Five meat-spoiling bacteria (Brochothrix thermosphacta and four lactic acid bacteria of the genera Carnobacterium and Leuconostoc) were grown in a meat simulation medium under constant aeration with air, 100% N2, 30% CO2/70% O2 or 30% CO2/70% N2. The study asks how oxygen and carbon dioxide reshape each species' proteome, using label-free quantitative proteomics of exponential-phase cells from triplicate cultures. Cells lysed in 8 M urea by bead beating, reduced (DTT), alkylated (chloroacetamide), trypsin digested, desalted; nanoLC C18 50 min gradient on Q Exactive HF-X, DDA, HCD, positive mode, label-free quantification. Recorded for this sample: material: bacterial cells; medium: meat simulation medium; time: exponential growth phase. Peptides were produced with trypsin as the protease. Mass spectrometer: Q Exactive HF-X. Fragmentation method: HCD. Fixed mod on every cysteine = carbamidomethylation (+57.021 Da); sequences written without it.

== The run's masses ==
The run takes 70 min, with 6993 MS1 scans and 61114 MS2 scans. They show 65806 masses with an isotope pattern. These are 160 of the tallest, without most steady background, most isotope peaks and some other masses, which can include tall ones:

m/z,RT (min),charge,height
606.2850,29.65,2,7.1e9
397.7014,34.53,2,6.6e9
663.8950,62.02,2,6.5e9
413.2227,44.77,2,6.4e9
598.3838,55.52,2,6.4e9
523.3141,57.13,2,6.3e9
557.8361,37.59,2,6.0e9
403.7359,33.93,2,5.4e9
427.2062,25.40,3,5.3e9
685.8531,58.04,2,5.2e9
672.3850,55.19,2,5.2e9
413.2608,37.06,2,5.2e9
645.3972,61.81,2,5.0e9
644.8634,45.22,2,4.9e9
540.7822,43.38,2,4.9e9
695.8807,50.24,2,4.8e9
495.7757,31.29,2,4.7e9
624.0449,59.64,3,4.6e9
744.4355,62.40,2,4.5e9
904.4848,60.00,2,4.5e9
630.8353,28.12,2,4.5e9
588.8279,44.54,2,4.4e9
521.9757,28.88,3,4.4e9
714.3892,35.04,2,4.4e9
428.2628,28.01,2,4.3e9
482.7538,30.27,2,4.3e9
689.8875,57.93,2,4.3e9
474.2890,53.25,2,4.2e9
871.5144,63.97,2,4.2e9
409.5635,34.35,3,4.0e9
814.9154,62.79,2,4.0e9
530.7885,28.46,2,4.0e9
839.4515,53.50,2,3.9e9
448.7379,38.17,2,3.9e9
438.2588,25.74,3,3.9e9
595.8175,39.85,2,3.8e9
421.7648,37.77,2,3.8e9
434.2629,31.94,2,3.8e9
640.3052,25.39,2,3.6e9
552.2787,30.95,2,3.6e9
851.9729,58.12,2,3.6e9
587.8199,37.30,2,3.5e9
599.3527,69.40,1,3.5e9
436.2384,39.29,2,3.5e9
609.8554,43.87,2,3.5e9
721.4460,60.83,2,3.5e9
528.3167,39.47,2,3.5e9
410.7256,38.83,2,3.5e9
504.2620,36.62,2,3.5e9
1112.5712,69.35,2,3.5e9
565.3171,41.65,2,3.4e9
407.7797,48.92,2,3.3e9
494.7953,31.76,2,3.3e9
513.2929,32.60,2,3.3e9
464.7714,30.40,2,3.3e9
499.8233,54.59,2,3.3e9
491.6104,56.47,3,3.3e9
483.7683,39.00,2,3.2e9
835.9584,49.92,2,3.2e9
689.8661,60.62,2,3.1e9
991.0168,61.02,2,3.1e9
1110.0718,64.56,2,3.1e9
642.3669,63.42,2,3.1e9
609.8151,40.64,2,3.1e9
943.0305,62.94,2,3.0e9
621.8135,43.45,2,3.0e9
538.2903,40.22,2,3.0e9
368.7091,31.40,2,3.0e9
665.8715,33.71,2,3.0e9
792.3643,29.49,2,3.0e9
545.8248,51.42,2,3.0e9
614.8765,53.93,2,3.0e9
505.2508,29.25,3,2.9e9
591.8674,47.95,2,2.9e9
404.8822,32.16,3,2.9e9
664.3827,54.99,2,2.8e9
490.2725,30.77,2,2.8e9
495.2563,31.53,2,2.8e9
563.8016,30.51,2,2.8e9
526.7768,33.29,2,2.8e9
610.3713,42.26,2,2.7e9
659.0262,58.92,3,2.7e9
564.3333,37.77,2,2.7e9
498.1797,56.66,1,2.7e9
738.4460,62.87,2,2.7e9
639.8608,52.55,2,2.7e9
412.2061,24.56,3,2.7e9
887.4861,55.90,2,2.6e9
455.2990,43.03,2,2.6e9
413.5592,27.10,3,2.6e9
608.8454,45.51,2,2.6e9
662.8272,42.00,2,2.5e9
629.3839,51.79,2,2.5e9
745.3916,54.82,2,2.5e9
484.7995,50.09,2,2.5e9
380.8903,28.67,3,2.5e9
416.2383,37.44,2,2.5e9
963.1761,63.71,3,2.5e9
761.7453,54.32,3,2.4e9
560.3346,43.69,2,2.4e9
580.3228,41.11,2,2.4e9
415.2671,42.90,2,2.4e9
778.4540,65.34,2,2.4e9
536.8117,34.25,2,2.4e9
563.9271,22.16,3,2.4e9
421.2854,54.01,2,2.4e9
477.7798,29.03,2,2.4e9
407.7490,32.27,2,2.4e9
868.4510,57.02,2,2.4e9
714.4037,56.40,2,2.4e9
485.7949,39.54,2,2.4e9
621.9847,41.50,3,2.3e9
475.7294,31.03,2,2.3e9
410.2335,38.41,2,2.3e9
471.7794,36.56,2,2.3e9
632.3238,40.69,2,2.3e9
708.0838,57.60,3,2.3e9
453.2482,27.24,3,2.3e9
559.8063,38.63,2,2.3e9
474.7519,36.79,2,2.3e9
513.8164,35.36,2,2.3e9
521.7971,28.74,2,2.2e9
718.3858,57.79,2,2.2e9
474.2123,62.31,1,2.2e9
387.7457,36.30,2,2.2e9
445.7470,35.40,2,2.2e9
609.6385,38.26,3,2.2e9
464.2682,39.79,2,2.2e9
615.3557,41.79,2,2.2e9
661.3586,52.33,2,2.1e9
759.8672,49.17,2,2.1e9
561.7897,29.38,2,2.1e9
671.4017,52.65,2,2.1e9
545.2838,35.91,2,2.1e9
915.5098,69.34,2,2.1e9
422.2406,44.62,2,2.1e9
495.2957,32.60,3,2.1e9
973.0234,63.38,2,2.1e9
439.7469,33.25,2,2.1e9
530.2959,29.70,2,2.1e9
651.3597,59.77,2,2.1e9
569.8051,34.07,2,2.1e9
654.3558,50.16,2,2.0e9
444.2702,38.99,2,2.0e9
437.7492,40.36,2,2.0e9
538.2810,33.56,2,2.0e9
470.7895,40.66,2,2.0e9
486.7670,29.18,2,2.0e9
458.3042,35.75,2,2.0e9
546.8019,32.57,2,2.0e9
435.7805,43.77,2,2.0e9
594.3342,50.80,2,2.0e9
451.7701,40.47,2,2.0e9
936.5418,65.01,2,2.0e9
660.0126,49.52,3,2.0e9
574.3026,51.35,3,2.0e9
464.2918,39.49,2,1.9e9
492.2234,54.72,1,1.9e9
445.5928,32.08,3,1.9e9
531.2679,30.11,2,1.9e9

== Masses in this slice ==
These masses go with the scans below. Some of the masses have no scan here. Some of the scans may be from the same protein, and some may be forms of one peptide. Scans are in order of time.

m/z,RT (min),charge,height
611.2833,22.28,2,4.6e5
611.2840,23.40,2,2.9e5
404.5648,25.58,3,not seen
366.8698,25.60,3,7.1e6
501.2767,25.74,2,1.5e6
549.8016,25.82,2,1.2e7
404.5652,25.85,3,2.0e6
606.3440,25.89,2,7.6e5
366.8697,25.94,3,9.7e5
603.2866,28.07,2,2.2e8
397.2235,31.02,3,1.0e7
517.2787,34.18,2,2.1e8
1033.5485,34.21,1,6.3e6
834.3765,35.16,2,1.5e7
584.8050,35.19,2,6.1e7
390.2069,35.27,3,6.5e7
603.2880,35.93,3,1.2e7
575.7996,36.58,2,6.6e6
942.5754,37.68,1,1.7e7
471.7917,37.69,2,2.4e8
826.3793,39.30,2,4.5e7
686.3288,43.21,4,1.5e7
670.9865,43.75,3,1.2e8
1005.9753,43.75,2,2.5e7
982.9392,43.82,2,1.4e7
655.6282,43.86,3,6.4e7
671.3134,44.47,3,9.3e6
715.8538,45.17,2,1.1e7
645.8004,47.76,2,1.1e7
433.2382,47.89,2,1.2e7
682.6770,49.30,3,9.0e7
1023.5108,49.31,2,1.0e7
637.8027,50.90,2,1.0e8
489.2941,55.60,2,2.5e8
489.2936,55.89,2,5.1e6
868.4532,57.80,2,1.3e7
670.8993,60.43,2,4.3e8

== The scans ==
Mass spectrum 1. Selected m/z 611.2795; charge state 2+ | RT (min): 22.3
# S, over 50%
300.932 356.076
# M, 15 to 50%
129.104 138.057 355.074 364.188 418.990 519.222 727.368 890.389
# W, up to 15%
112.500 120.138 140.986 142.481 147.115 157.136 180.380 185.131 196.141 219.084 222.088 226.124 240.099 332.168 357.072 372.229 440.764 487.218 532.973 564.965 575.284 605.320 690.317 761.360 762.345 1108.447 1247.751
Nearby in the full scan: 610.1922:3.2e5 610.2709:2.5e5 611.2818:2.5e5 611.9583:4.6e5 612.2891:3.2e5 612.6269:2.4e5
Peak identities: 147.115 [y1+ +K], 575.284 [y5+], 690.317 [y6+ +D], 761.360 [y7+ +A], 890.389 [y8+ +E], 519.222 [y9++ +M(ox)], 1108.447 [y10+ +A], 185.131 [b2+ +IA], 332.168 [b3+ +M(ox)], 129.104 [y1-H2O+], 487.218 [y9-CH4SO++], 157.136 [a2+]
Leading candidate: IAM(ox)EADGNQEK - high
Protein: Anaerobic ribonucleoside-triphosphate reductase (CKN69_08255, A0A7Z8CYQ0)

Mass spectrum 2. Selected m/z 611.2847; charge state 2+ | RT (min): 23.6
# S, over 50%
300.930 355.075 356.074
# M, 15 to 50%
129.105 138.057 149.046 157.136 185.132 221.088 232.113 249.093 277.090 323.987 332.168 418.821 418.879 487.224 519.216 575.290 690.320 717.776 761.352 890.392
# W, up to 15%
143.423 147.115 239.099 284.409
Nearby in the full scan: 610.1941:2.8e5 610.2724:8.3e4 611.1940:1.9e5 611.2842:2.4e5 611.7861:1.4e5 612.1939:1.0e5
Same precursor as scan 1. The peaks in common include scan 1's b2+, b3+, y1+, y5+, y6+, y7+, y8+ and y9++.
Peak identities: 147.115 [y1+ +K], 575.290 [y5+], 690.320 [y6+ +D], 761.352 [y7+ +A], 890.392 [y8+ +E], 519.216 [y9++ +M(ox)], 185.132 [b2+ +IA], 332.168 [b3+ +M(ox)], 129.105 [y1-H2O+], 487.224 [y9-CH4SO++], 157.136 [a2+]
Leading candidate: IAM(ox)EADGNQEK - high
Protein: Anaerobic ribonucleoside-triphosphate reductase (CKN69_08255, A0A7Z8CYQ0)

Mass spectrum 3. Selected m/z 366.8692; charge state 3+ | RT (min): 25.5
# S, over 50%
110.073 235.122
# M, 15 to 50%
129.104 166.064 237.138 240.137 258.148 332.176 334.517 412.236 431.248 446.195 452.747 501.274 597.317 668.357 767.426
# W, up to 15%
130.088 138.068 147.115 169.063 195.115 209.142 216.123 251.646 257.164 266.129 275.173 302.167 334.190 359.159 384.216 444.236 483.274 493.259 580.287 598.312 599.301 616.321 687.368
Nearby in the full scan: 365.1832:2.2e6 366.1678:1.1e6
Peak identities: 147.115 [y1+ +K], 275.173 [y2+ +Q], 412.236 [y3+ +H], 483.274 [y4+ +A], 597.317 [y5+ +N], 668.357 [y6+ +A], 767.426 [y7+ +V], 384.216 [y7++], 452.747 [y8++ +H], 302.167 [y8+++], 501.274 [y9++ +P], 334.517 [y9+++], 195.115 [b2+ +PP], 332.176 [b3+ +H], 431.248 [b4+ +V], 216.123 [b4++], 251.646 [b5++ +A], 687.368 [b7+ +NA], 129.104 [y1-H2O+], 130.088 [y1-NH3+], 257.164 [y2-H2O+], 258.148 [y2-NH3+], 580.287 [y5-NH3+], 444.236 [y8-NH3++], 598.312 [b6-H2O+], 599.301 [b6-NH3+], 209.142 [int. HV-CO], 235.122 [int. PH], 237.138 [int. HV], 266.129 [int. HQ], 334.190 [int. PHV], 110.073 [imm. H]
Leading candidate: PPHVANAHQK - very high
Protein: Anaerobic ribonucleoside-triphosphate reductase (CKN69_08255, A0A7Z8CYQ0)

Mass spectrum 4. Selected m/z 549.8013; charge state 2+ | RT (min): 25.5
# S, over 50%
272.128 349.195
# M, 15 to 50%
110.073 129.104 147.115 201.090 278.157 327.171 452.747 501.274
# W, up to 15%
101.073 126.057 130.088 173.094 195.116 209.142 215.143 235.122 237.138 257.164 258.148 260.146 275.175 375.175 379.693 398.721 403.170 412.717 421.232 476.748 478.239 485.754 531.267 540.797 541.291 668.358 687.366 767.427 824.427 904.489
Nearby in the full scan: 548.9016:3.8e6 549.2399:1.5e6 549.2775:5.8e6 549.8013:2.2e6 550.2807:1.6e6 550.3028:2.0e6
Same neutral mass as scan 3, at another charge and at about the same time. Shared peaks include that scan's b2+, b7+, y1+, y2+, y6+, y7+, y8++ and y9++.
Peak identities: 147.115 [y1+ +K], 275.175 [y2+ +Q], 668.358 [y6+], 767.427 [y7+ +V], 904.489 [y8+ +H], 452.747 [y8++], 501.274 [y9++ +P], 195.116 [b2+ +PP], 687.366 [b7+], 824.427 [b8+ +H], 412.717 [b8++], 476.748 [b9++ +Q], 129.104 [y1-H2O+], 130.088 [y1-NH3+], 257.164 [y2-H2O+], 258.148 [y2-NH3+], 540.797 [precursor-H2O++], 541.291 [precursor-NH3++], 101.073 [imm. Q], 110.073 [imm. H]
Leading candidate: PPHVANAHQK - very high
Protein: Anaerobic ribonucleoside-triphosphate reductase (CKN69_08255, A0A7Z8CYQ0)

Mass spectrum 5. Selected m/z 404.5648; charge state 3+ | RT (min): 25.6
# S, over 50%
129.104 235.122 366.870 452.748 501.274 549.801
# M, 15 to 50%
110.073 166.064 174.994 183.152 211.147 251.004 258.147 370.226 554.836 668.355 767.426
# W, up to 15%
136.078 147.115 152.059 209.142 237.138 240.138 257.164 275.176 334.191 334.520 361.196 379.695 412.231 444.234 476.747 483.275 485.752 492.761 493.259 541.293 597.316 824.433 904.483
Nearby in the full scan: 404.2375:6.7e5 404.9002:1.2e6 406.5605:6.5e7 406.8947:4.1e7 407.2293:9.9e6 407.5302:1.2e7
Relative to scan 4, this peptide measures about 113.08 Da heavier. Shared peaks include that scan's y1+, y2+, y6+, y7+, y8+, y8++ and y9++.
Peak identities: 147.115 [y1+ +K], 275.176 [y2+ +Q], 412.231 [y3+ +H], 483.275 [y4+ +A], 597.316 [y5+ +N], 668.355 [y6+ +A], 767.426 [y7+ +V], 904.483 [y8+ +H], 452.748 [y8++], 501.274 [y9++ +P], 334.520 [y9+++], 549.801 [y10++ +P], 366.870 [y10+++], 211.147 [b2+ +LP], 129.104 [y1-H2O+], 257.164 [y2-H2O+], 258.147 [y2-NH3+], 444.234 [y8-NH3++], 492.761 [y9-NH3++], 541.293 [y10-NH3++], 183.152 [a2+], 209.142 [int. HV-CO], 235.122 [int. PH], 237.138 [int. HV], 334.191 [int. PHV], 110.073 [imm. H]
Leading candidate: LPPHVANAHQK - very high
Protein: Anaerobic ribonucleoside-triphosphate reductase (CKN69_08255, A0A7Z8CYQ0)

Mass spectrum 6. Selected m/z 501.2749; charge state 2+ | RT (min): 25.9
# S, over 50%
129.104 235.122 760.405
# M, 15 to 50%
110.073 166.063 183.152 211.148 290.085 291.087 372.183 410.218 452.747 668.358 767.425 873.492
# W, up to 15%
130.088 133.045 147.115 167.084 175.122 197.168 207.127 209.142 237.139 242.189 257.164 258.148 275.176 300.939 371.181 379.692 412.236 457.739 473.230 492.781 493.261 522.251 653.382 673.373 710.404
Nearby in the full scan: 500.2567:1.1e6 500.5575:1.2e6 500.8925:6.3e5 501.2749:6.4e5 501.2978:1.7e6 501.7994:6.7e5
Relative to scan 3, this peptide measures about 97.05 Da lighter. Shared peaks include scan 3's y1+, y2+, y3+, y6+, y7+ and y8++. Moved by the same mass: scan 3's b3+ to 235.122 (b2+ here).
Peak identities: 147.115 [y1+ +K], 275.176 [y2+ +Q], 412.236 [y3+ +H], 668.358 [y6+ +ANA], 767.425 [y7+ +V], 452.747 [y8++ +H], 235.122 [b2+ +PH], 129.104 [y1-H2O+], 130.088 [y1-NH3+], 257.164 [y2-H2O+], 258.148 [y2-NH3+], 207.127 [a2+], 110.073 [imm. H]
Leading candidate: PHVANAHQK - very high
Protein: Anaerobic ribonucleoside-triphosphate reductase (CKN69_08255, A0A7Z8CYQ0)

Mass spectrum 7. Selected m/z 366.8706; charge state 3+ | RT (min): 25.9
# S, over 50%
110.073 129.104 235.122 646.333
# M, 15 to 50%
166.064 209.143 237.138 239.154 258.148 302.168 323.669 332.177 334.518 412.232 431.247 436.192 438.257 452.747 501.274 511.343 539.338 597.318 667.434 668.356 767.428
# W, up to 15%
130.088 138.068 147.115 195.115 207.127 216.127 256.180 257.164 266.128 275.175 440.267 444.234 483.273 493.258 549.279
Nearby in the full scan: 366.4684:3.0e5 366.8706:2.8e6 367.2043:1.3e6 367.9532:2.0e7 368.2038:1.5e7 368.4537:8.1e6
The same neutral mass as scan 4, in a different charge state and at about the same time. Shared peaks include scan 4's b2+, y1+, y2+, y6+, y7+, y8++ and y9++.
Peak identities: 147.115 [y1+ +K], 275.175 [y2+ +Q], 412.232 [y3+ +H], 483.273 [y4+ +A], 597.318 [y5+ +N], 668.356 [y6+ +A], 767.428 [y7+ +V], 452.747 [y8++ +H], 302.168 [y8+++], 501.274 [y9++ +P], 334.518 [y9+++], 195.115 [b2+ +PP], 332.177 [b3+ +H], 431.247 [b4+ +V], 216.127 [b4++], 129.104 [y1-H2O+], 130.088 [y1-NH3+], 257.164 [y2-H2O+], 258.148 [y2-NH3+], 444.234 [y8-NH3++], 207.127 [int. PH-CO], 209.143 [int. HV-CO], 235.122 [int. PH], 237.138 [int. HV], 266.128 [int. HQ], 110.073 [imm. H]
Leading candidate: PPHVANAHQK - very high
Protein: Anaerobic ribonucleoside-triphosphate reductase (CKN69_08255, A0A7Z8CYQ0)

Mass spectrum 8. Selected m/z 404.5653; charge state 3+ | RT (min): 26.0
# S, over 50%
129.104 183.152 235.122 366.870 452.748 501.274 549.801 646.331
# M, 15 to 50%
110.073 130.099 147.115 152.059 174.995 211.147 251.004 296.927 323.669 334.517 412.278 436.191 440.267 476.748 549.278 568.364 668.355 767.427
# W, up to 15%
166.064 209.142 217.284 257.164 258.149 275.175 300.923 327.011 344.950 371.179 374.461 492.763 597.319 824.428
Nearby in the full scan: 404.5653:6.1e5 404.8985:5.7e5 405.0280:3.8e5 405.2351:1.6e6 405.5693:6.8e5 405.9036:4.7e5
Same precursor as scan 5 and at about the same time. Recurring here: scan 5's y5+, y6+, y7+, y8++, y9++, y9+++, y10++ and y10+++.
Peak identities: 147.115 [y1+ +K], 275.175 [y2+ +Q], 597.319 [y5+ +NAH], 668.355 [y6+ +A], 767.427 [y7+ +V], 452.748 [y8++ +H], 501.274 [y9++ +P], 334.517 [y9+++], 549.801 [y10++ +P], 366.870 [y10+++], 211.147 [b2+ +LP], 129.104 [y1-H2O+], 257.164 [y2-H2O+], 258.149 [y2-NH3+], 492.763 [y9-NH3++], 183.152 [a2+], 110.073 [imm. H]
Leading candidate: LPPHVANAHQK - very high
Protein: Anaerobic ribonucleoside-triphosphate reductase (CKN69_08255, A0A7Z8CYQ0)

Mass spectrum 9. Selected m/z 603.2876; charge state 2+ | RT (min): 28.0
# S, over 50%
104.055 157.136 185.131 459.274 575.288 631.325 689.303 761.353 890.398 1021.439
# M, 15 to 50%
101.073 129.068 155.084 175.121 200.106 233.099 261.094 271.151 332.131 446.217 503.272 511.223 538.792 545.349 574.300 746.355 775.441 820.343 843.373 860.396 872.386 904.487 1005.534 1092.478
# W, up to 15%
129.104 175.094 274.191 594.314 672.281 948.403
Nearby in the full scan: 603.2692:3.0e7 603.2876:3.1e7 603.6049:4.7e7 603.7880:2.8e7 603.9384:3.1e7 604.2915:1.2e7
Compared with scan 1, the neutral mass is about 15.98 Da lighter. Shared peaks include scan 1's b2+, y5+, y7+ and y8+. Shifted by that mass, divided by the ion's charge: scan 1's y9++ to 511.223, y10+ to 1092.478.
Peak identities: 575.288 [y5+], 761.353 [y7+ +AD], 890.398 [y8+ +E], 1021.439 [y9+ +M], 511.223 [y9++], 1092.478 [y10+ +A], 185.131 [b2+ +IA], 129.104 [y1-H2O+], 872.386 [y8-H2O+], 157.136 [a2+], 332.131 [int. AME], 101.073 [imm. Q], 104.055 [imm. M]
Leading candidate: IAMEADGNQEK - very high
Protein: Anaerobic ribonucleoside-triphosphate reductase (CKN69_08255, A0A7Z8CYQ0)

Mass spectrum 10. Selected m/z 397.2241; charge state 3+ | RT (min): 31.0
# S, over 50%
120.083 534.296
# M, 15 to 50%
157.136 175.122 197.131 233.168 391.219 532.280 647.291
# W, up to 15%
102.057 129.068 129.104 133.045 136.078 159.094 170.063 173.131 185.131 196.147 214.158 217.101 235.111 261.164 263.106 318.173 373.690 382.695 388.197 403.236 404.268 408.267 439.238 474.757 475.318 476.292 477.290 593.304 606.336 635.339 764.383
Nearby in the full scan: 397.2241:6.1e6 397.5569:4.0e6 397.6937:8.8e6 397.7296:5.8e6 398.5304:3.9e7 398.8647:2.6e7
Peak identities: 175.122 [y1+ +R], 404.268 [y3+ +TK], 635.339 [y5+ +CA], 318.173 [y5++], 764.383 [y6+ +E], 382.695 [y6++], 439.238 [y7++ +L], 474.757 [y8++ +A], 373.690 [y6-H2O++], 408.267 [b4-H2O+], 214.158 [a2+], 391.219 [precursor-H2O+++], 102.057 [imm. E], 133.045 [imm. C(cam)]
Leading candidate: QIALECATKR - very high
Protein: Anaerobic ribonucleoside-triphosphate reductase (CKN69_08255, A0A7Z8CYQ0)

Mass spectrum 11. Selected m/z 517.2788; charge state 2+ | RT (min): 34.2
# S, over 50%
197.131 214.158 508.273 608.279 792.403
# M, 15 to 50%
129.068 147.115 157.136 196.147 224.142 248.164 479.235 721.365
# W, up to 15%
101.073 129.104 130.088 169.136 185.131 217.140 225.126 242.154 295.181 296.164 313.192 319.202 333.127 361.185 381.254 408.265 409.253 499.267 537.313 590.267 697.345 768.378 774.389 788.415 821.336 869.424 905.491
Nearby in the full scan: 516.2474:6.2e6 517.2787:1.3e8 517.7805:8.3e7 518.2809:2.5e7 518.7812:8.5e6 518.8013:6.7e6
Against scan 10, the neutral mass is about 156.11 Da lighter. Shifted by that mass, divided by the ion's charge: scan 10's y3+ to 248.164 (y2+ here), y5+ to 479.235 (y4+ here), y6+ to 608.279 (y5+ here), y7++ to 361.185 (y6++ here).
Peak identities: 147.115 [y1+ +K], 248.164 [y2+ +T], 319.202 [y3+ +A], 479.235 [y4+ +C], 608.279 [y5+ +E], 721.365 [y6+ +L], 361.185 [y6++], 792.403 [y7+ +A], 905.491 [y8+ +I], 242.154 [b2+ +QI], 313.192 [b3+ +A], 129.104 [y1-H2O+], 130.088 [y1-NH3+], 590.267 [y5-H2O+], 774.389 [y7-H2O+], 224.142 [b2-H2O+], 225.126 [b2-NH3+], 295.181 [b3-H2O+], 296.164 [b3-NH3+], 408.265 [b4-H2O+], 409.253 [b4-NH3+], 537.313 [b5-H2O+], 697.345 [b6-H2O+], 768.378 [b7-H2O+], 869.424 [b8-H2O+], 101.073 [a1+], 214.158 [a2+], 508.273 [precursor-H2O++], 157.136 [int. IA-CO], 185.131 [int. IA], 333.127 [int. CAT]
Leading candidate: QIALECATK - very high
Protein: Anaerobic ribonucleoside-triphosphate reductase (CKN69_08255, A0A7Z8CYQ0)

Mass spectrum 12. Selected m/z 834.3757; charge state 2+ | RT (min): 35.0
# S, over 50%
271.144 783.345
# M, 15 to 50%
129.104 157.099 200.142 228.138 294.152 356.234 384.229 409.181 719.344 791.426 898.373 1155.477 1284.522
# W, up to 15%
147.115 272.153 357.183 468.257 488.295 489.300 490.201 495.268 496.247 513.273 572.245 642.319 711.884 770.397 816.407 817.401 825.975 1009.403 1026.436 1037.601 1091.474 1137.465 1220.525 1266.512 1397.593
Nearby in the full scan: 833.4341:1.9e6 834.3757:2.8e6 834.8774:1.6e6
Peak identities: 147.115 [y1+ +K], 294.152 [y2+ +M(ox)], 409.181 [y3+ +D], 572.245 [y4+ +Y], 783.345 [y6+ +PN], 898.373 [y7+ +D], 1026.436 [y8+ +Q], 1155.477 [y9+ +E], 1284.522 [y10+ +E], 157.099 [b2+ +GV], 271.144 [b3+ +N], 384.229 [b4+ +L], 513.273 [b5+ +E], 642.319 [b6+ +E], 719.344 [y6-CH4SO+], 1009.403 [y8-NH3+], 1091.474 [y9-CH4SO+], 1137.465 [y9-H2O+], 1220.525 [y10-CH4SO+], 1266.512 [y10-H2O+], 495.268 [b5-H2O+], 496.247 [b5-NH3+], 129.104 [a2+], 356.234 [a4+], 200.142 [int. NL-CO], 228.138 [int. NL], 357.183 [int. NLE], 490.201 [int. DPNY]
Leading candidate: GVNLEEQDPNYDM(ox)K - very high
Protein: Anaerobic ribonucleoside-triphosphate reductase (CKN69_08255, A0A7Z8CYQ0)

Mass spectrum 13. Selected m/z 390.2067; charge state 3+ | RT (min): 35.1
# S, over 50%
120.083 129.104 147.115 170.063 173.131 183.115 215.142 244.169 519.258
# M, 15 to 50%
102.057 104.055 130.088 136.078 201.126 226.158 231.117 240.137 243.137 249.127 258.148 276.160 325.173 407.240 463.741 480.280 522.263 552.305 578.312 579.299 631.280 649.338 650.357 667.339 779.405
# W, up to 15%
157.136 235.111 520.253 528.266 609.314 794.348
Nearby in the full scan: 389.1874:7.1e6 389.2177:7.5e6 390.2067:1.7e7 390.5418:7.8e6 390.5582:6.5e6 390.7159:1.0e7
Peak identities: 147.115 [y1+ +K], 244.169 [y2+ +P], 522.263 [y4+ +DY], 650.357 [y5+ +K], 779.405 [y6+ +E], 463.741 [y7++ +F], 528.266 [y8++ +E], 243.137 [b2+ +LE], 129.104 [y1-H2O+], 130.088 [y1-NH3+], 226.158 [y2-H2O+], 519.258 [y8-H2O++], 215.142 [a2+], 102.057 [imm. E], 120.083 [imm. F], 136.078 [imm. Y]
Leading candidate: LEFEKDYPK - very high
Protein: Anaerobic ribonucleoside-triphosphate reductase (CKN69_08255, A0A7Z8CYQ0)

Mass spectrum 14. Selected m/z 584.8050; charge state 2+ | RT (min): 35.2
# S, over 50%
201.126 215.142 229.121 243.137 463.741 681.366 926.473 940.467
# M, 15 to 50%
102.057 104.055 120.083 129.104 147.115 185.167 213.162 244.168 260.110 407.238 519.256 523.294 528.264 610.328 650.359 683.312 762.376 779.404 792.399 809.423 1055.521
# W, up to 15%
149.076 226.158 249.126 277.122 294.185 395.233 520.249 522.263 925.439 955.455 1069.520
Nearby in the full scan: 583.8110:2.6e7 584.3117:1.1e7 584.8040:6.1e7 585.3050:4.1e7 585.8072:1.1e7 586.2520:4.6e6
Same neutral mass as scan 13, in a different charge state and at about the same time. The peaks in common include that scan's b2+, y1+, y2+, y4+, y5+, y6+, y7++ and y8++.
Peak identities: 147.115 [y1+ +K], 244.168 [y2+ +P], 407.238 [y3+ +Y], 522.263 [y4+ +D], 650.359 [y5+ +K], 779.404 [y6+ +E], 926.473 [y7+ +F], 463.741 [y7++], 1055.521 [y8+ +E], 528.264 [y8++], 243.137 [b2+ +LE], 762.376 [b6+], 925.439 [b7+ +Y], 129.104 [y1-H2O+], 226.158 [y2-H2O+], 519.256 [y8-H2O++], 215.142 [a2+], 249.126 [int. EF-CO], 277.122 [int. EF], 520.249 [int. FEKD], 102.057 [imm. E], 120.083 [imm. F]
Leading candidate: LEFEKDYPK - very high
Protein: Anaerobic ribonucleoside-triphosphate reductase (CKN69_08255, A0A7Z8CYQ0)

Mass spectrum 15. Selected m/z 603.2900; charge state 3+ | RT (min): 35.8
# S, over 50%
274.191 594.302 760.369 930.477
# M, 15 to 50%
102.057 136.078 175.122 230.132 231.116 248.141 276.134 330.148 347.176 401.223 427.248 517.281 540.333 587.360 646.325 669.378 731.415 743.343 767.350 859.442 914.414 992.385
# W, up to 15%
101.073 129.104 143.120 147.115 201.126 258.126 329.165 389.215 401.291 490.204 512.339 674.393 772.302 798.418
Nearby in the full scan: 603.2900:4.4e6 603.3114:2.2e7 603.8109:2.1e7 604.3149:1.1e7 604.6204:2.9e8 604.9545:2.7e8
Peak identities: 147.115 [y1+ +K], 767.350 [y6+], 427.248 [b4+], 540.333 [b5+ +L], 669.378 [b6+ +E], 798.418 [b7+ +E], 129.104 [y1-H2O+], 512.339 [a5+], 101.073 [imm. Q], 102.057 [imm. E], 136.078 [imm. Y]
Leading candidate: RGVNLEEQDPNYDMK - high
Protein: Anaerobic ribonucleoside-triphosphate reductase (CKN69_08255, A0A7Z8CYQ0)

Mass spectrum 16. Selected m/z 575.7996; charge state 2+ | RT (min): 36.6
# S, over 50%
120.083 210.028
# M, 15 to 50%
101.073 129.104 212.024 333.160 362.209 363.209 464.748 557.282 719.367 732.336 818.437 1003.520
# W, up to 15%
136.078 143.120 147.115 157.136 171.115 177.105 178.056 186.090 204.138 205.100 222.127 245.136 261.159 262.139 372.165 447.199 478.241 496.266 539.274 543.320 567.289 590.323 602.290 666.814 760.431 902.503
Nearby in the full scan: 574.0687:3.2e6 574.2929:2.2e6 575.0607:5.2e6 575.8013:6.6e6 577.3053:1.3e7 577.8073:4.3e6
Peak identities: 147.115 [y1+ +K], 590.323 [y5+], 719.367 [y6+ +E], 818.437 [y7+ +V], 1003.520 [y9+ +GQ], 205.100 [b2+ +FG], 333.160 [b3+ +Q], 129.104 [y1-H2O+], 464.748 [y8-H2O++], 177.105 [a2+], 567.289 [precursor-NH3++], 101.073 [imm. Q], 120.083 [imm. F]
Leading candidate: FGQVENITDK - very high
Protein: Anaerobic ribonucleoside-triphosphate reductase (CKN69_08255, A0A7Z8CYQ0)

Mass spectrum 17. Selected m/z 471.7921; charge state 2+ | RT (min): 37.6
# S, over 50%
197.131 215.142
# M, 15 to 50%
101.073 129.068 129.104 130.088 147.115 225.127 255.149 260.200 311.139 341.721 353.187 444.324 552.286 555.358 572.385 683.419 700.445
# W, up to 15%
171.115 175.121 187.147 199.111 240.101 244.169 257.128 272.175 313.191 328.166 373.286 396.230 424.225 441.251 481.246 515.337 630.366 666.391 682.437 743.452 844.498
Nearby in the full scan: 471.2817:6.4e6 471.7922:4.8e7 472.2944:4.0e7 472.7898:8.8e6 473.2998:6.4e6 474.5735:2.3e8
Peak identities: 147.115 [y1+ +K], 260.200 [y2+ +L], 373.286 [y3+ +I], 444.324 [y4+ +A], 572.385 [y5+ +Q], 700.445 [y6+ +Q], 129.104 [y1-H2O+], 130.088 [y1-NH3+], 555.358 [y5-NH3+], 683.419 [y6-NH3+], 225.127 [b2-H2O+], 353.187 [b3-H2O+], 481.246 [b4-H2O+], 552.286 [b5-H2O+], 215.142 [a2+], 257.128 [int. QQ], 313.191 [int. QAI], 328.166 [int. QQA], 441.251 [int. IQQA], 101.073 [imm. Q]
Leading candidate: EIQQAILK - very high
Protein: Anaerobic ribonucleoside-triphosphate reductase (CKN69_08255, A0A7Z8CYQ0)

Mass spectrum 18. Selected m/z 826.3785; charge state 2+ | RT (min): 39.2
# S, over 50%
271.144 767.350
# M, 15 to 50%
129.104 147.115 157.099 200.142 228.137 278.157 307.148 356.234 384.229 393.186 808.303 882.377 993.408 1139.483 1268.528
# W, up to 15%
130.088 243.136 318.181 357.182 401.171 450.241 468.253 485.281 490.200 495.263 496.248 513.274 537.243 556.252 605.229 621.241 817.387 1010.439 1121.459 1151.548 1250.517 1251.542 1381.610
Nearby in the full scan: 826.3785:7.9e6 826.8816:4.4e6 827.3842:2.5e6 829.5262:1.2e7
Compared with scan 12, this peptide measures about 15.99 Da lighter. Shared peaks include scan 12's b2+, b3+, b4+, b5+ and y1+. Moved by the same mass: scan 12's y2+ to 278.157, y3+ to 393.186, y4+ to 556.252, y6+ to 767.350, y7+ to 882.377.
Peak identities: 147.115 [y1+ +K], 278.157 [y2+ +M], 393.186 [y3+ +D], 556.252 [y4+ +Y], 767.350 [y6+ +PN], 882.377 [y7+ +D], 1010.439 [y8+ +Q], 1139.483 [y9+ +E], 1268.528 [y10+ +E], 1381.610 [y11+ +L], 157.099 [b2+ +GV], 271.144 [b3+ +N], 384.229 [b4+ +L], 513.274 [b5+ +E], 130.088 [y1-NH3+], 993.408 [y8-NH3+], 1250.517 [y10-H2O+], 495.263 [b5-H2O+], 496.248 [b5-NH3+], 129.104 [a2+], 356.234 [a4+], 485.281 [a5+], 200.142 [int. NL-CO], 228.137 [int. NL], 243.136 [int. LE], 357.182 [int. NLE], 490.200 [int. DPNY], 621.241 [int. PNYDM]
Leading candidate: GVNLEEQDPNYDMK - very high
Protein: Anaerobic ribonucleoside-triphosphate reductase (CKN69_08255, A0A7Z8CYQ0)

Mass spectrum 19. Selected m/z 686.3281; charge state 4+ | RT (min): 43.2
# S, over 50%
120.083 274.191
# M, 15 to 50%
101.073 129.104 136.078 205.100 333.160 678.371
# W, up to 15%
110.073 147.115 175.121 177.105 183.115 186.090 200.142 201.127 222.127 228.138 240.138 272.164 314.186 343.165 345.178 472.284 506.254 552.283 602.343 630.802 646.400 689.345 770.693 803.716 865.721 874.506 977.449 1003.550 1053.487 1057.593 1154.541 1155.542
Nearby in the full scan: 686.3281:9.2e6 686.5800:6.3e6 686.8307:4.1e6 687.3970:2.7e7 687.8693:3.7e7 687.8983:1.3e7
Peak identities: 175.121 [y1+ +R], 274.191 [y2+ +V], 552.283 [y4+ +YD], 689.345 [y5+ +H], 345.178 [y5++], 1053.487 [y8+ +NSY], 1154.541 [y9+ +T], 977.449 [y15++], 1155.542 [y18++ +ENI], 770.693 [y18+++], 803.716 [y19+++ +V], 205.100 [b2+ +FG], 333.160 [b3+ +Q], 177.105 [a2+], 186.090 [int. GQ], 200.142 [int. QV-CO], 228.138 [int. QV], 343.165 [int. VEN], 101.073 [imm. Q], 110.073 [imm. H], 120.083 [imm. F], 136.078 [imm. Y]
Leading candidate: FGQVENITDKEYYTNSYHYDVR as its M+1 isotope - high
Protein: Anaerobic ribonucleoside-triphosphate reductase (CKN69_08255, A0A7Z8CYQ0)

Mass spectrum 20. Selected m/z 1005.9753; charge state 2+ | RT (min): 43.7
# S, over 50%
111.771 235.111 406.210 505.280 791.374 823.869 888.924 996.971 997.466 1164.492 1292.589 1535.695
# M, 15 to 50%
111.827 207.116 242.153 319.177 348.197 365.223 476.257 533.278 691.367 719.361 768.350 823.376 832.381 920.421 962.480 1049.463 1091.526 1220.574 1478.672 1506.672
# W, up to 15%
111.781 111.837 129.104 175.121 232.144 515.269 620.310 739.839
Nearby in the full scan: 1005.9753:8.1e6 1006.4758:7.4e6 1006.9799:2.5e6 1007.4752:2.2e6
Peak identities: 175.121 [y1+ +R], 232.144 [y2+ +G], 319.177 [y3+ +S], 406.210 [y4+ +S], 505.280 [y5+ +V], 620.310 [y6+ +D], 791.374 [y8+ +GN], 920.421 [y9+ +E], 1049.463 [y10+ +E], 1164.492 [y11+ +D], 1292.589 [y12+ +K], 1478.672 [y13+ +W], 739.839 [y13++], 1535.695 [y14+ +G], 768.350 [y14++], 832.381 [y15++ +Q], 888.924 [y16++ +L], 235.111 [b2+ +SF], 348.197 [b3+ +L], 476.257 [b4+ +Q], 533.278 [b5+ +G], 719.361 [b6+ +W], 962.480 [b8+ +KD], 1091.526 [b9+ +E], 1220.574 [b10+ +E], 1506.672 [b13+ +GND], 823.376 [y15-H2O++], 823.869 [y15-NH3++], 515.269 [b5-H2O+], 207.116 [a2+], 691.367 [a6+], 996.971 [precursor-H2O++], 997.466 [precursor-NH3++], 242.153 [int. LQ]
Leading candidate: SFLQGWKDEEGNDVSSGR - very high
Protein: Anaerobic ribonucleoside-triphosphate reductase (CKN69_08255, A0A7Z8CYQ0)

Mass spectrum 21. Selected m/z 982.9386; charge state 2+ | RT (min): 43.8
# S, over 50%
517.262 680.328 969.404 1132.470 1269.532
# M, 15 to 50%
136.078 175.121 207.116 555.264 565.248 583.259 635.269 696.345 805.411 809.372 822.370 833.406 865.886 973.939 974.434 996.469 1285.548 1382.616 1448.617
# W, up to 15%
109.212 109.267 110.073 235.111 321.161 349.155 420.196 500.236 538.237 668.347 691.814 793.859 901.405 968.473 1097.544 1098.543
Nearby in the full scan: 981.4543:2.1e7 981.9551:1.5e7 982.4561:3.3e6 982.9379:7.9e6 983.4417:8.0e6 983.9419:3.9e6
Peak identities: 175.121 [y1+ +R], 517.262 [y4+ +PNM], 680.328 [y5+ +Y], 809.372 [y6+ +E], 969.404 [y7+ +C], 1132.470 [y8+ +Y], 1269.532 [y9+ +H], 635.269 [y9++], 1382.616 [y10+ +I], 691.814 [y10++], 793.859 [y12++ +GF], 822.370 [y13++ +G], 865.886 [y14++ +S], 901.405 [y15++ +A], 235.111 [b2+ +YA], 583.259 [b6+], 696.345 [b7+ +I], 833.406 [b8+ +H], 996.469 [b9+ +Y], 1285.548 [b11+ +CE], 1448.617 [b12+ +Y], 500.236 [y4-NH3+], 565.248 [b6-H2O+], 207.116 [a2+], 555.264 [a6+], 668.347 [a7+], 805.411 [a8+], 968.473 [a9+], 973.939 [precursor-H2O++], 974.434 [precursor-NH3++], 349.155 [int. SGGF], 110.073 [imm. H], 136.078 [imm. Y]
Leading candidate: YASGGFIHYCEYPNMR - very high
Protein: Anaerobic ribonucleoside-triphosphate reductase (CKN69_08255, A0A7Z8CYQ0)

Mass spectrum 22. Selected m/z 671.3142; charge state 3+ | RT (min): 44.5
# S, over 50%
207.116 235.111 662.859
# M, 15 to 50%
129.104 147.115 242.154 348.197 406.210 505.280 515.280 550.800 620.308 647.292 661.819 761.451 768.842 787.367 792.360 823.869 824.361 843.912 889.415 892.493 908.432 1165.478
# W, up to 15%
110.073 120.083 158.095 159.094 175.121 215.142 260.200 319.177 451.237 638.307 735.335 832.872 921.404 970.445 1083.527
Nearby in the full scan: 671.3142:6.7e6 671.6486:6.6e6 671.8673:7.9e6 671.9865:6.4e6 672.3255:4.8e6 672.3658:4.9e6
Against scan 20, this peptide measures about 0.98 Da heavier. Shared peaks include scan 20's b2+, b3+, y1+, y3+, y4+, y5+ and y6+. Moved by the same mass, divided by the ion's charge: scan 20's y8+ to 792.360, y9+ to 921.404, y11+ to 1165.478, y14++ to 768.842, y15++ to 832.872.
Peak identities: 175.121 [y1+ +R], 319.177 [y3+ +SG], 406.210 [y4+ +S], 505.280 [y5+ +V], 620.308 [y6+ +D], 735.335 [y7+ +N(deam)], 792.360 [y8+ +G], 921.404 [y9+ +E], 1165.478 [y11+ +DE], 647.292 [y12++ +K], 768.842 [y14++ +GW], 832.872 [y15++ +Q], 889.415 [y16++ +L], 235.111 [b2+ +SF], 348.197 [b3+ +L], 158.095 [y1-NH3+], 823.869 [y15-H2O++], 824.361 [y15-NH3++], 207.116 [a2+], 242.154 [int. LQ], 120.083 [imm. F], 159.094 [imm. W]
Leading candidate: SFLQGWKDEEGN(deam)DVSSGR - very high
Protein: Anaerobic ribonucleoside-triphosphate reductase (CKN69_08255, A0A7Z8CYQ0)

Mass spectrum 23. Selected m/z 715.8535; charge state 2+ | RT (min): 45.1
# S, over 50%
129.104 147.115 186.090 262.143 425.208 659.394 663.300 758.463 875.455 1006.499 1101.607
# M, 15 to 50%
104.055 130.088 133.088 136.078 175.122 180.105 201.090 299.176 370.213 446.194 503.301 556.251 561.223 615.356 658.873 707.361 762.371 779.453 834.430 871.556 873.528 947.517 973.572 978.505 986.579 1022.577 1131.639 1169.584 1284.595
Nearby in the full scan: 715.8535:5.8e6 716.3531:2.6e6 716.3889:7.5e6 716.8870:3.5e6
Peak identities: 147.115 [y1+ +K], 262.143 [y2+ +D], 425.208 [y3+ +Y], 556.251 [y4+ +M], 663.300 [b5+], 762.371 [b6+ +V], 875.455 [b7+ +L], 1006.499 [b8+ +M], 1284.595 [b10+ +YD], 129.104 [y1-H2O+], 130.088 [y1-NH3+], 978.505 [a8+], 104.055 [imm. M], 136.078 [imm. Y]
Leading candidate: RMYPDVLMYDK - very high
Protein: Anaerobic ribonucleoside-triphosphate reductase (CKN69_08255, A0A7Z8CYQ0)

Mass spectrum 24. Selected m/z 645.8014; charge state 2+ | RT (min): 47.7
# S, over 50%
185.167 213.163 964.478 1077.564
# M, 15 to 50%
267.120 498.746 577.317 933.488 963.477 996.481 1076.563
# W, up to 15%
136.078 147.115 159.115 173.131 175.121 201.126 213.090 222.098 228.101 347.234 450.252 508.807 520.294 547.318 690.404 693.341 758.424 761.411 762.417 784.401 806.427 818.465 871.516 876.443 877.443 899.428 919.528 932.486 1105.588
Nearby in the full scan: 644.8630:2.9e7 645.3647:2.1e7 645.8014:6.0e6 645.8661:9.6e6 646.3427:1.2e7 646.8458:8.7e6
Peak identities: 147.115 [y1+ +K], 784.401 [y6+], 899.428 [y7+ +D], 996.481 [y8+ +P], 498.746 [y8++], 932.486 [y8-CH4SO+], 267.120 [a2+], 136.078 [imm. Y]
Leading candidate: MYPDVLM(ox)YDK - high
Protein: Anaerobic ribonucleoside-triphosphate reductase (CKN69_08255, A0A7Z8CYQ0)
Further peaks fit a co-eluting peptide: LVISDDVAETVK, charge 2, m/z 644.86; its peaks: 213.163 [b2+], 347.234 [y3+], 547.318 [y5+], 761.411 [y7+], 876.443 [y8+], 963.477 [y9+], 1076.563 [y10+]

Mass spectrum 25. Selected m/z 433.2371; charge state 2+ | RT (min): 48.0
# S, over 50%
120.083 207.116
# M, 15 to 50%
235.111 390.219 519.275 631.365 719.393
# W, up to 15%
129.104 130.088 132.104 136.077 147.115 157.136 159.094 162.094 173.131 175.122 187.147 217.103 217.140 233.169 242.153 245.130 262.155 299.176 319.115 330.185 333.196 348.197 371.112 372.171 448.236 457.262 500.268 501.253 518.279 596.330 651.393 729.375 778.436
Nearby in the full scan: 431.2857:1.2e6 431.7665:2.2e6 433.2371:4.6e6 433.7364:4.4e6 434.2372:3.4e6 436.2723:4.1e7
Against scan 20, this peptide measures about 1145.48 Da lighter. The peaks in common include that scan's b2+ and b3+. Moved by the same mass: that scan's y12+ to 147.115 (y1+ here), y13+ to 333.196 (y2+ here), y14+ to 390.219 (y3+ here).
Peak identities: 147.115 [y1+ +K], 333.196 [y2+ +W], 390.219 [y3+ +G], 518.279 [y4+ +Q], 631.365 [y5+ +L], 778.436 [y6+ +F], 235.111 [b2+ +SF], 348.197 [b3+ +L], 129.104 [y1-H2O+], 130.088 [y1-NH3+], 500.268 [y4-H2O+], 501.253 [y4-NH3+], 217.103 [b2-H2O+], 330.185 [b3-H2O+], 207.116 [a2+], 242.153 [int. LQ], 299.176 [int. LQG], 372.171 [int. QGW], 120.083 [imm. F], 159.094 [imm. W]
Leading candidate: SFLQGWK - very high
Protein: Anaerobic ribonucleoside-triphosphate reductase (CKN69_08255, A0A7Z8CYQ0)

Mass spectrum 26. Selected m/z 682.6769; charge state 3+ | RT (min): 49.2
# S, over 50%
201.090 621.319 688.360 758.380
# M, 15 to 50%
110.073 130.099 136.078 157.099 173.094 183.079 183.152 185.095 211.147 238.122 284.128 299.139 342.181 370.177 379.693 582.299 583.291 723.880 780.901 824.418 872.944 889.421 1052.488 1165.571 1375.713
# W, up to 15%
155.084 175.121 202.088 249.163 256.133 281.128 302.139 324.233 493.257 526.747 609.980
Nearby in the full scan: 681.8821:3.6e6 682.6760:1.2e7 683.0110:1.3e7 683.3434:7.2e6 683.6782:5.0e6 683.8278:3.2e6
Peak identities: 175.121 [y1+ +R], 493.257 [y4+ +FGN], 621.319 [y6+ +GA], 758.380 [y7+ +H], 379.693 [y7++], 889.421 [y8+ +M], 1052.488 [y9+ +Y], 526.747 [y9++], 1165.571 [y10+ +L], 583.291 [y10++], 1375.713 [y12+ +PI], 688.360 [y12++], 723.880 [y13++ +A], 780.901 [y14++ +N], 824.418 [y15++ +S], 872.944 [y16++ +P], 582.299 [y16+++], 201.090 [b2+ +EA], 302.139 [b3+ +T], 183.079 [b2-H2O+], 284.128 [b3-H2O+], 173.094 [a2+], 157.099 [int. PS-CO], 183.152 [int. PI-CO], 185.095 [int. PS], 211.147 [int. PI], 281.128 [int. PSN-H2O], 299.139 [int. PSN], 324.233 [int. PIL], 370.177 [int. PSNA], 110.073 [imm. H], 136.078 [imm. Y]
Leading candidate: EATPSNAPILYMHGAFGNR - very high
Protein: Anaerobic ribonucleoside-triphosphate reductase (CKN69_08255, A0A7Z8CYQ0)

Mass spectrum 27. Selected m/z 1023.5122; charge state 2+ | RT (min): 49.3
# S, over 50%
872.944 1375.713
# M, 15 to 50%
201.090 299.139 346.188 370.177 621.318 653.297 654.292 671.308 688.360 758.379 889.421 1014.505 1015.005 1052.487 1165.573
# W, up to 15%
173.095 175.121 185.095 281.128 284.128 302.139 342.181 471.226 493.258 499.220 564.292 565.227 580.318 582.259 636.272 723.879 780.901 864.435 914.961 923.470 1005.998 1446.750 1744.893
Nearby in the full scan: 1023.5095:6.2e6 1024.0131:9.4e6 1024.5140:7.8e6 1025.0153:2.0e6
The same neutral mass as scan 26, in a different charge state and at about the same time. Shared peaks include that scan's y8+, y9+, y10+, y12+, y12++, y13++, y14++ and y16++.
Peak identities: 175.121 [y1+ +R], 346.188 [y3+ +GN], 493.258 [y4+ +F], 564.292 [y5+ +A], 621.318 [y6+ +G], 758.379 [y7+ +H], 889.421 [y8+ +M], 1052.487 [y9+ +Y], 1165.573 [y10+ +L], 1375.713 [y12+ +PI], 688.360 [y12++], 1446.750 [y13+ +A], 723.879 [y13++], 780.901 [y14++ +N], 1744.893 [y16+ +PS], 872.944 [y16++], 923.470 [y17++ +T], 201.090 [b2+ +EA], 302.139 [b3+ +T], 671.308 [b7+], 864.435 [y16-NH3++], 914.961 [y17-NH3++], 284.128 [b3-H2O+], 582.259 [b6-H2O+], 653.297 [b7-H2O+], 173.095 [a2+], 1014.505 [precursor-H2O++], 1015.005 [precursor-NH3++], 185.095 [int. PS], 281.128 [int. PSN-H2O], 299.139 [int. PSN], 370.177 [int. PSNA], 580.318 [int. PSNAPI]
Leading candidate: EATPSNAPILYMHGAFGNR - very high
Protein: Anaerobic ribonucleoside-triphosphate reductase (CKN69_08255, A0A7Z8CYQ0)

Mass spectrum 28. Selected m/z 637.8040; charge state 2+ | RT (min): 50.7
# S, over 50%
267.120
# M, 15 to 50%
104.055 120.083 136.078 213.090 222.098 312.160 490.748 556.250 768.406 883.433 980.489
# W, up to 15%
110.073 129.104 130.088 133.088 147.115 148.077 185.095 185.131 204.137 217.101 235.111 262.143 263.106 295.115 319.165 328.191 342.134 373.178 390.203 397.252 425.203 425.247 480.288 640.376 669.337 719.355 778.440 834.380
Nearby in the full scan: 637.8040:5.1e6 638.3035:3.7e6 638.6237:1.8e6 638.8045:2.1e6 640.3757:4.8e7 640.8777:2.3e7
Relative to scan 24, this peptide measures about 15.99 Da lighter. The peaks in common include that scan's y1+. Moved by the same mass, divided by the ion's charge: scan 24's y6+ to 768.406, y7+ to 883.433, y8+ to 980.489, y8++ to 490.748.
Peak identities: 147.115 [y1+ +K], 262.143 [y2+ +D], 556.250 [y4+ +MY], 669.337 [y5+ +L], 768.406 [y6+ +V], 883.433 [y7+ +D], 980.489 [y8+ +P], 490.748 [y8++], 295.115 [b2+ +MY], 719.355 [b6+], 129.104 [y1-H2O+], 130.088 [y1-NH3+], 267.120 [a2+], 185.095 [int. PD-CO], 213.090 [int. PD], 312.160 [int. PDV], 328.191 [int. DVL], 425.247 [int. PDVL], 104.055 [imm. M], 136.078 [imm. Y]
Leading candidate: MYPDVLMYDK - very high
Protein: Anaerobic ribonucleoside-triphosphate reductase (CKN69_08255, A0A7Z8CYQ0)

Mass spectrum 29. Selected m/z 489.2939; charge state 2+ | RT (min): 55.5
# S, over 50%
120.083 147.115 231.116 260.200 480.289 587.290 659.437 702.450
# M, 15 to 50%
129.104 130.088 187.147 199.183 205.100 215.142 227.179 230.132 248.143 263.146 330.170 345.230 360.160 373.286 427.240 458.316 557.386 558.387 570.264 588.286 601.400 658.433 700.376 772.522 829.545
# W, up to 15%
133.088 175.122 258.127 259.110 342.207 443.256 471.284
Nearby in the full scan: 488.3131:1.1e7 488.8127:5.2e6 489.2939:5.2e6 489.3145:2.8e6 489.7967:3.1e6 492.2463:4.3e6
Peak identities: 147.115 [y1+ +K], 260.200 [y2+ +L], 373.286 [y3+ +I], 601.400 [y5+ +LD], 702.450 [y6+ +T], 129.104 [y1-H2O+], 130.088 [y1-NH3+], 471.284 [y4-NH3+], 258.127 [b2-H2O+], 259.110 [b2-NH3+], 360.160 [b3-NH3+], 587.290 [b5-H2O+], 700.376 [b6-H2O+], 248.143 [a2+], 480.289 [precursor-H2O++], 187.147 [int. TL-CO], 199.183 [int. IL-CO], 215.142 [int. TL], 227.179 [int. IL], 330.170 [int. TLD], 342.207 [int. LDI], 443.256 [int. TLDI], 120.083 [imm. F]
Leading candidate: QFTLDILK - very high
Protein: Anaerobic ribonucleoside-triphosphate reductase (CKN69_08255, A0A7Z8CYQ0)
Further peaks fit a co-eluting peptide: FGLTVIGIR, charge 2, m/z 488.31; its peaks: 175.122 [y1+], 205.100 [b2+], 345.230 [y3+], 458.316 [y4+], 557.386 [y5+], 658.433 [y6+]

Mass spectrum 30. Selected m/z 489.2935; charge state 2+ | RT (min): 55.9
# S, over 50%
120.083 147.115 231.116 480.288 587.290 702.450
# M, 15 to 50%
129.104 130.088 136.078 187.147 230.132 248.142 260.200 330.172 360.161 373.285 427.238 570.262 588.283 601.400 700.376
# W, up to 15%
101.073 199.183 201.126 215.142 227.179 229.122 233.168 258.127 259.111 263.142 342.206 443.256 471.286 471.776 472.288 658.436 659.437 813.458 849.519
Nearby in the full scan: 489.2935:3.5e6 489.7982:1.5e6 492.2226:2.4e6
Same precursor as scan 29 and at about the same time. Recurring here: that scan's y1+, y2+, y3+, y5+ and y6+.
Peak identities: 147.115 [y1+ +K], 260.200 [y2+ +L], 373.285 [y3+ +I], 601.400 [y5+ +LD], 702.450 [y6+ +T], 849.519 [y7+ +F], 129.104 [y1-H2O+], 130.088 [y1-NH3+], 471.286 [y4-NH3+], 258.127 [b2-H2O+], 259.111 [b2-NH3+], 360.161 [b3-NH3+], 587.290 [b5-H2O+], 700.376 [b6-H2O+], 813.458 [b7-H2O+], 101.073 [a1+], 248.142 [a2+], 480.288 [precursor-H2O++], 187.147 [int. TL-CO], 199.183 [int. IL-CO], 201.126 [int. LD-CO], 215.142 [int. TL], 227.179 [int. IL], 229.122 [int. LD], 330.172 [int. TLD], 342.206 [int. LDI], 443.256 [int. TLDI], 120.083 [imm. F]
Leading candidate: QFTLDILK - very high
Protein: Anaerobic ribonucleoside-triphosphate reductase (CKN69_08255, A0A7Z8CYQ0)

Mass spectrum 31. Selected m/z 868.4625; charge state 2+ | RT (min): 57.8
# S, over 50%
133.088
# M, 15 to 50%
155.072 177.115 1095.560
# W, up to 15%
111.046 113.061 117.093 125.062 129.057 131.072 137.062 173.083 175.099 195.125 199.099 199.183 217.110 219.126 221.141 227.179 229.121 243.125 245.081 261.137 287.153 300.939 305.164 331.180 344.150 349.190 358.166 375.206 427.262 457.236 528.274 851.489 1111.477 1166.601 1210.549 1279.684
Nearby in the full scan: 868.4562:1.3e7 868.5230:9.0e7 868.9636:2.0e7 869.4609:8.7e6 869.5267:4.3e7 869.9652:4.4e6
Peak identities: 1095.560 [y9+], 1166.601 [y10+ +A], 1279.684 [y11+ +L], 229.121 [b2+ +ID], 358.166 [b3+ +E], 457.236 [b4+ +V]
Leading candidate: IDEVLAPFAQLNYDK - high
Protein: Anaerobic ribonucleoside-triphosphate reductase (CKN69_08255, A0A7Z8CYQ0)

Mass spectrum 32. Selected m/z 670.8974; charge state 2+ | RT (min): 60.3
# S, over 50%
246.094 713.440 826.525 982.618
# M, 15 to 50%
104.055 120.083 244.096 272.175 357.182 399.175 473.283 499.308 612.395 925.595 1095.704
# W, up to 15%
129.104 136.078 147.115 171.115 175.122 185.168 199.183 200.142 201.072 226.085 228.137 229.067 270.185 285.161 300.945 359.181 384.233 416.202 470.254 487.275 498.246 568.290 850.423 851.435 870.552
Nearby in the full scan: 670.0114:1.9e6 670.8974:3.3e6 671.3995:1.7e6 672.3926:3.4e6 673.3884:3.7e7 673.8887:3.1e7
Peak identities: 175.122 [y1+ +R], 272.175 [y2+ +P], 499.308 [y4+ +NI], 612.395 [y5+ +L], 713.440 [y6+ +T], 826.525 [y7+ +L], 925.595 [y8+ +V], 982.618 [y9+ +G], 1095.704 [y10+ +L], 246.094 [b2+ +MN], 359.181 [b3+ +L], 416.202 [b4+ +G], 229.067 [b2-NH3+], 399.175 [b4-NH3+], 498.246 [b5-NH3+], 171.115 [int. LG], 200.142 [int. NL-CO], 228.137 [int. NL], 270.185 [int. LGV], 285.161 [int. NLG], 104.055 [imm. M]
Leading candidate: MNLGVLTLNIPR - low; else MNLGVLTLNLPR - low
The sequence fits with Ile and with Leu.
Protein: Anaerobic ribonucleoside-triphosphate reductase (CKN69_08255, A0A7Z8CYQ0)

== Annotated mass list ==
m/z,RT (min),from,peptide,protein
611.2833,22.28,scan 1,IAM(ox)EADGNQEK,Anaerobic ribonucleoside-triphosphate reductase (A0A7Z8CYQ0)
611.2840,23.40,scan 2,IAM(ox)EADGNQEK,Anaerobic ribonucleoside-triphosphate reductase (A0A7Z8CYQ0)
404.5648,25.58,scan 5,LPPHVANAHQK,Anaerobic ribonucleoside-triphosphate reductase (A0A7Z8CYQ0)
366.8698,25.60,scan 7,PPHVANAHQK,Anaerobic ribonucleoside-triphosphate reductase (A0A7Z8CYQ0)
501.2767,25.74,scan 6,PHVANAHQK,Anaerobic ribonucleoside-triphosphate reductase (A0A7Z8CYQ0)
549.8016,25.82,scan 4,PPHVANAHQK,Anaerobic ribonucleoside-triphosphate reductase (A0A7Z8CYQ0)
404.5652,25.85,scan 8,LPPHVANAHQK,Anaerobic ribonucleoside-triphosphate reductase (A0A7Z8CYQ0)
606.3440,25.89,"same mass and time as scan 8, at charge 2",LPPHVANAHQK,Anaerobic ribonucleoside-triphosphate reductase (A0A7Z8CYQ0)
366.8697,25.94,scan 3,PPHVANAHQK,Anaerobic ribonucleoside-triphosphate reductase (A0A7Z8CYQ0)
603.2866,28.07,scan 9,IAMEADGNQEK,Anaerobic ribonucleoside-triphosphate reductase (A0A7Z8CYQ0)
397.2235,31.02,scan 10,QIALECATKR,Anaerobic ribonucleoside-triphosphate reductase (A0A7Z8CYQ0)
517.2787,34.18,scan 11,QIALECATK,Anaerobic ribonucleoside-triphosphate reductase (A0A7Z8CYQ0)
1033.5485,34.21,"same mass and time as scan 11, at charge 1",QIALECATK,Anaerobic ribonucleoside-triphosphate reductase (A0A7Z8CYQ0)
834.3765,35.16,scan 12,GVNLEEQDPNYDM(ox)K,Anaerobic ribonucleoside-triphosphate reductase (A0A7Z8CYQ0)
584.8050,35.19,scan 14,LEFEKDYPK,Anaerobic ribonucleoside-triphosphate reductase (A0A7Z8CYQ0)
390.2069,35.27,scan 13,LEFEKDYPK,Anaerobic ribonucleoside-triphosphate reductase (A0A7Z8CYQ0)
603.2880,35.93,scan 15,RGVNLEEQDPNYDMK,Anaerobic ribonucleoside-triphosphate reductase (A0A7Z8CYQ0)
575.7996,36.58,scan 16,FGQVENITDK,Anaerobic ribonucleoside-triphosphate reductase (A0A7Z8CYQ0)
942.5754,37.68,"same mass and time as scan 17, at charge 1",EIQQAILK,Anaerobic ribonucleoside-triphosphate reductase (A0A7Z8CYQ0)
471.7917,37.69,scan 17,EIQQAILK,Anaerobic ribonucleoside-triphosphate reductase (A0A7Z8CYQ0)
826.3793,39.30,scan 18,GVNLEEQDPNYDMK,Anaerobic ribonucleoside-triphosphate reductase (A0A7Z8CYQ0)
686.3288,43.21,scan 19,FGQVENITDKEYYTNSYHYDVR as its M+1 isotope,Anaerobic ribonucleoside-triphosphate reductase (A0A7Z8CYQ0)
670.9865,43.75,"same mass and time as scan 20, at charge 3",SFLQGWKDEEGNDVSSGR,Anaerobic ribonucleoside-triphosphate reductase (A0A7Z8CYQ0)
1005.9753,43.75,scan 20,SFLQGWKDEEGNDVSSGR,Anaerobic ribonucleoside-triphosphate reductase (A0A7Z8CYQ0)
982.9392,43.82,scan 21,YASGGFIHYCEYPNMR,Anaerobic ribonucleoside-triphosphate reductase (A0A7Z8CYQ0)
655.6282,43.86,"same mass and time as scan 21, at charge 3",YASGGFIHYCEYPNMR,Anaerobic ribonucleoside-triphosphate reductase (A0A7Z8CYQ0)
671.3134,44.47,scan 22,SFLQGWKDEEGN(deam)DVSSGR,Anaerobic ribonucleoside-triphosphate reductase (A0A7Z8CYQ0)
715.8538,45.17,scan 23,RMYPDVLMYDK,Anaerobic ribonucleoside-triphosphate reductase (A0A7Z8CYQ0)
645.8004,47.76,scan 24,MYPDVLM(ox)YDK,Anaerobic ribonucleoside-triphosphate reductase (A0A7Z8CYQ0)
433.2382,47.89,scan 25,SFLQGWK,Anaerobic ribonucleoside-triphosphate reductase (A0A7Z8CYQ0)
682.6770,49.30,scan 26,EATPSNAPILYMHGAFGNR,Anaerobic ribonucleoside-triphosphate reductase (A0A7Z8CYQ0)
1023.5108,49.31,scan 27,EATPSNAPILYMHGAFGNR,Anaerobic ribonucleoside-triphosphate reductase (A0A7Z8CYQ0)
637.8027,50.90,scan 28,MYPDVLMYDK,Anaerobic ribonucleoside-triphosphate reductase (A0A7Z8CYQ0)
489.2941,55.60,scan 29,QFTLDILK,Anaerobic ribonucleoside-triphosphate reductase (A0A7Z8CYQ0)
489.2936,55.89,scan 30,QFTLDILK,Anaerobic ribonucleoside-triphosphate reductase (A0A7Z8CYQ0)
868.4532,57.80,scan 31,IDEVLAPFAQLNYDK,Anaerobic ribonucleoside-triphosphate reductase (A0A7Z8CYQ0)
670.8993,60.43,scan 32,MNLGVLTLNIPR (I or L uncertain),Anaerobic ribonucleoside-triphosphate reductase (A0A7Z8CYQ0)

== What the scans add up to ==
- Scans 1, 2, 3, 4, 5, 6, 7, 8, 9, 10, 11, 12, 13, 14, 15, 16, 17, 18, 19, 20, 21, 22, 23, 24, 25, 26, 27, 28, 29, 30, 31 and 32: 21 peptides of Anaerobic ribonucleoside-triphosphate reductase (CKN69_08255, A0A7Z8CYQ0). These scans cover residues 168-178, 250-264, 329-336, 360-394, 410-450, 475-493, 538-545, 584-605 and 614-638 of its 730 residues.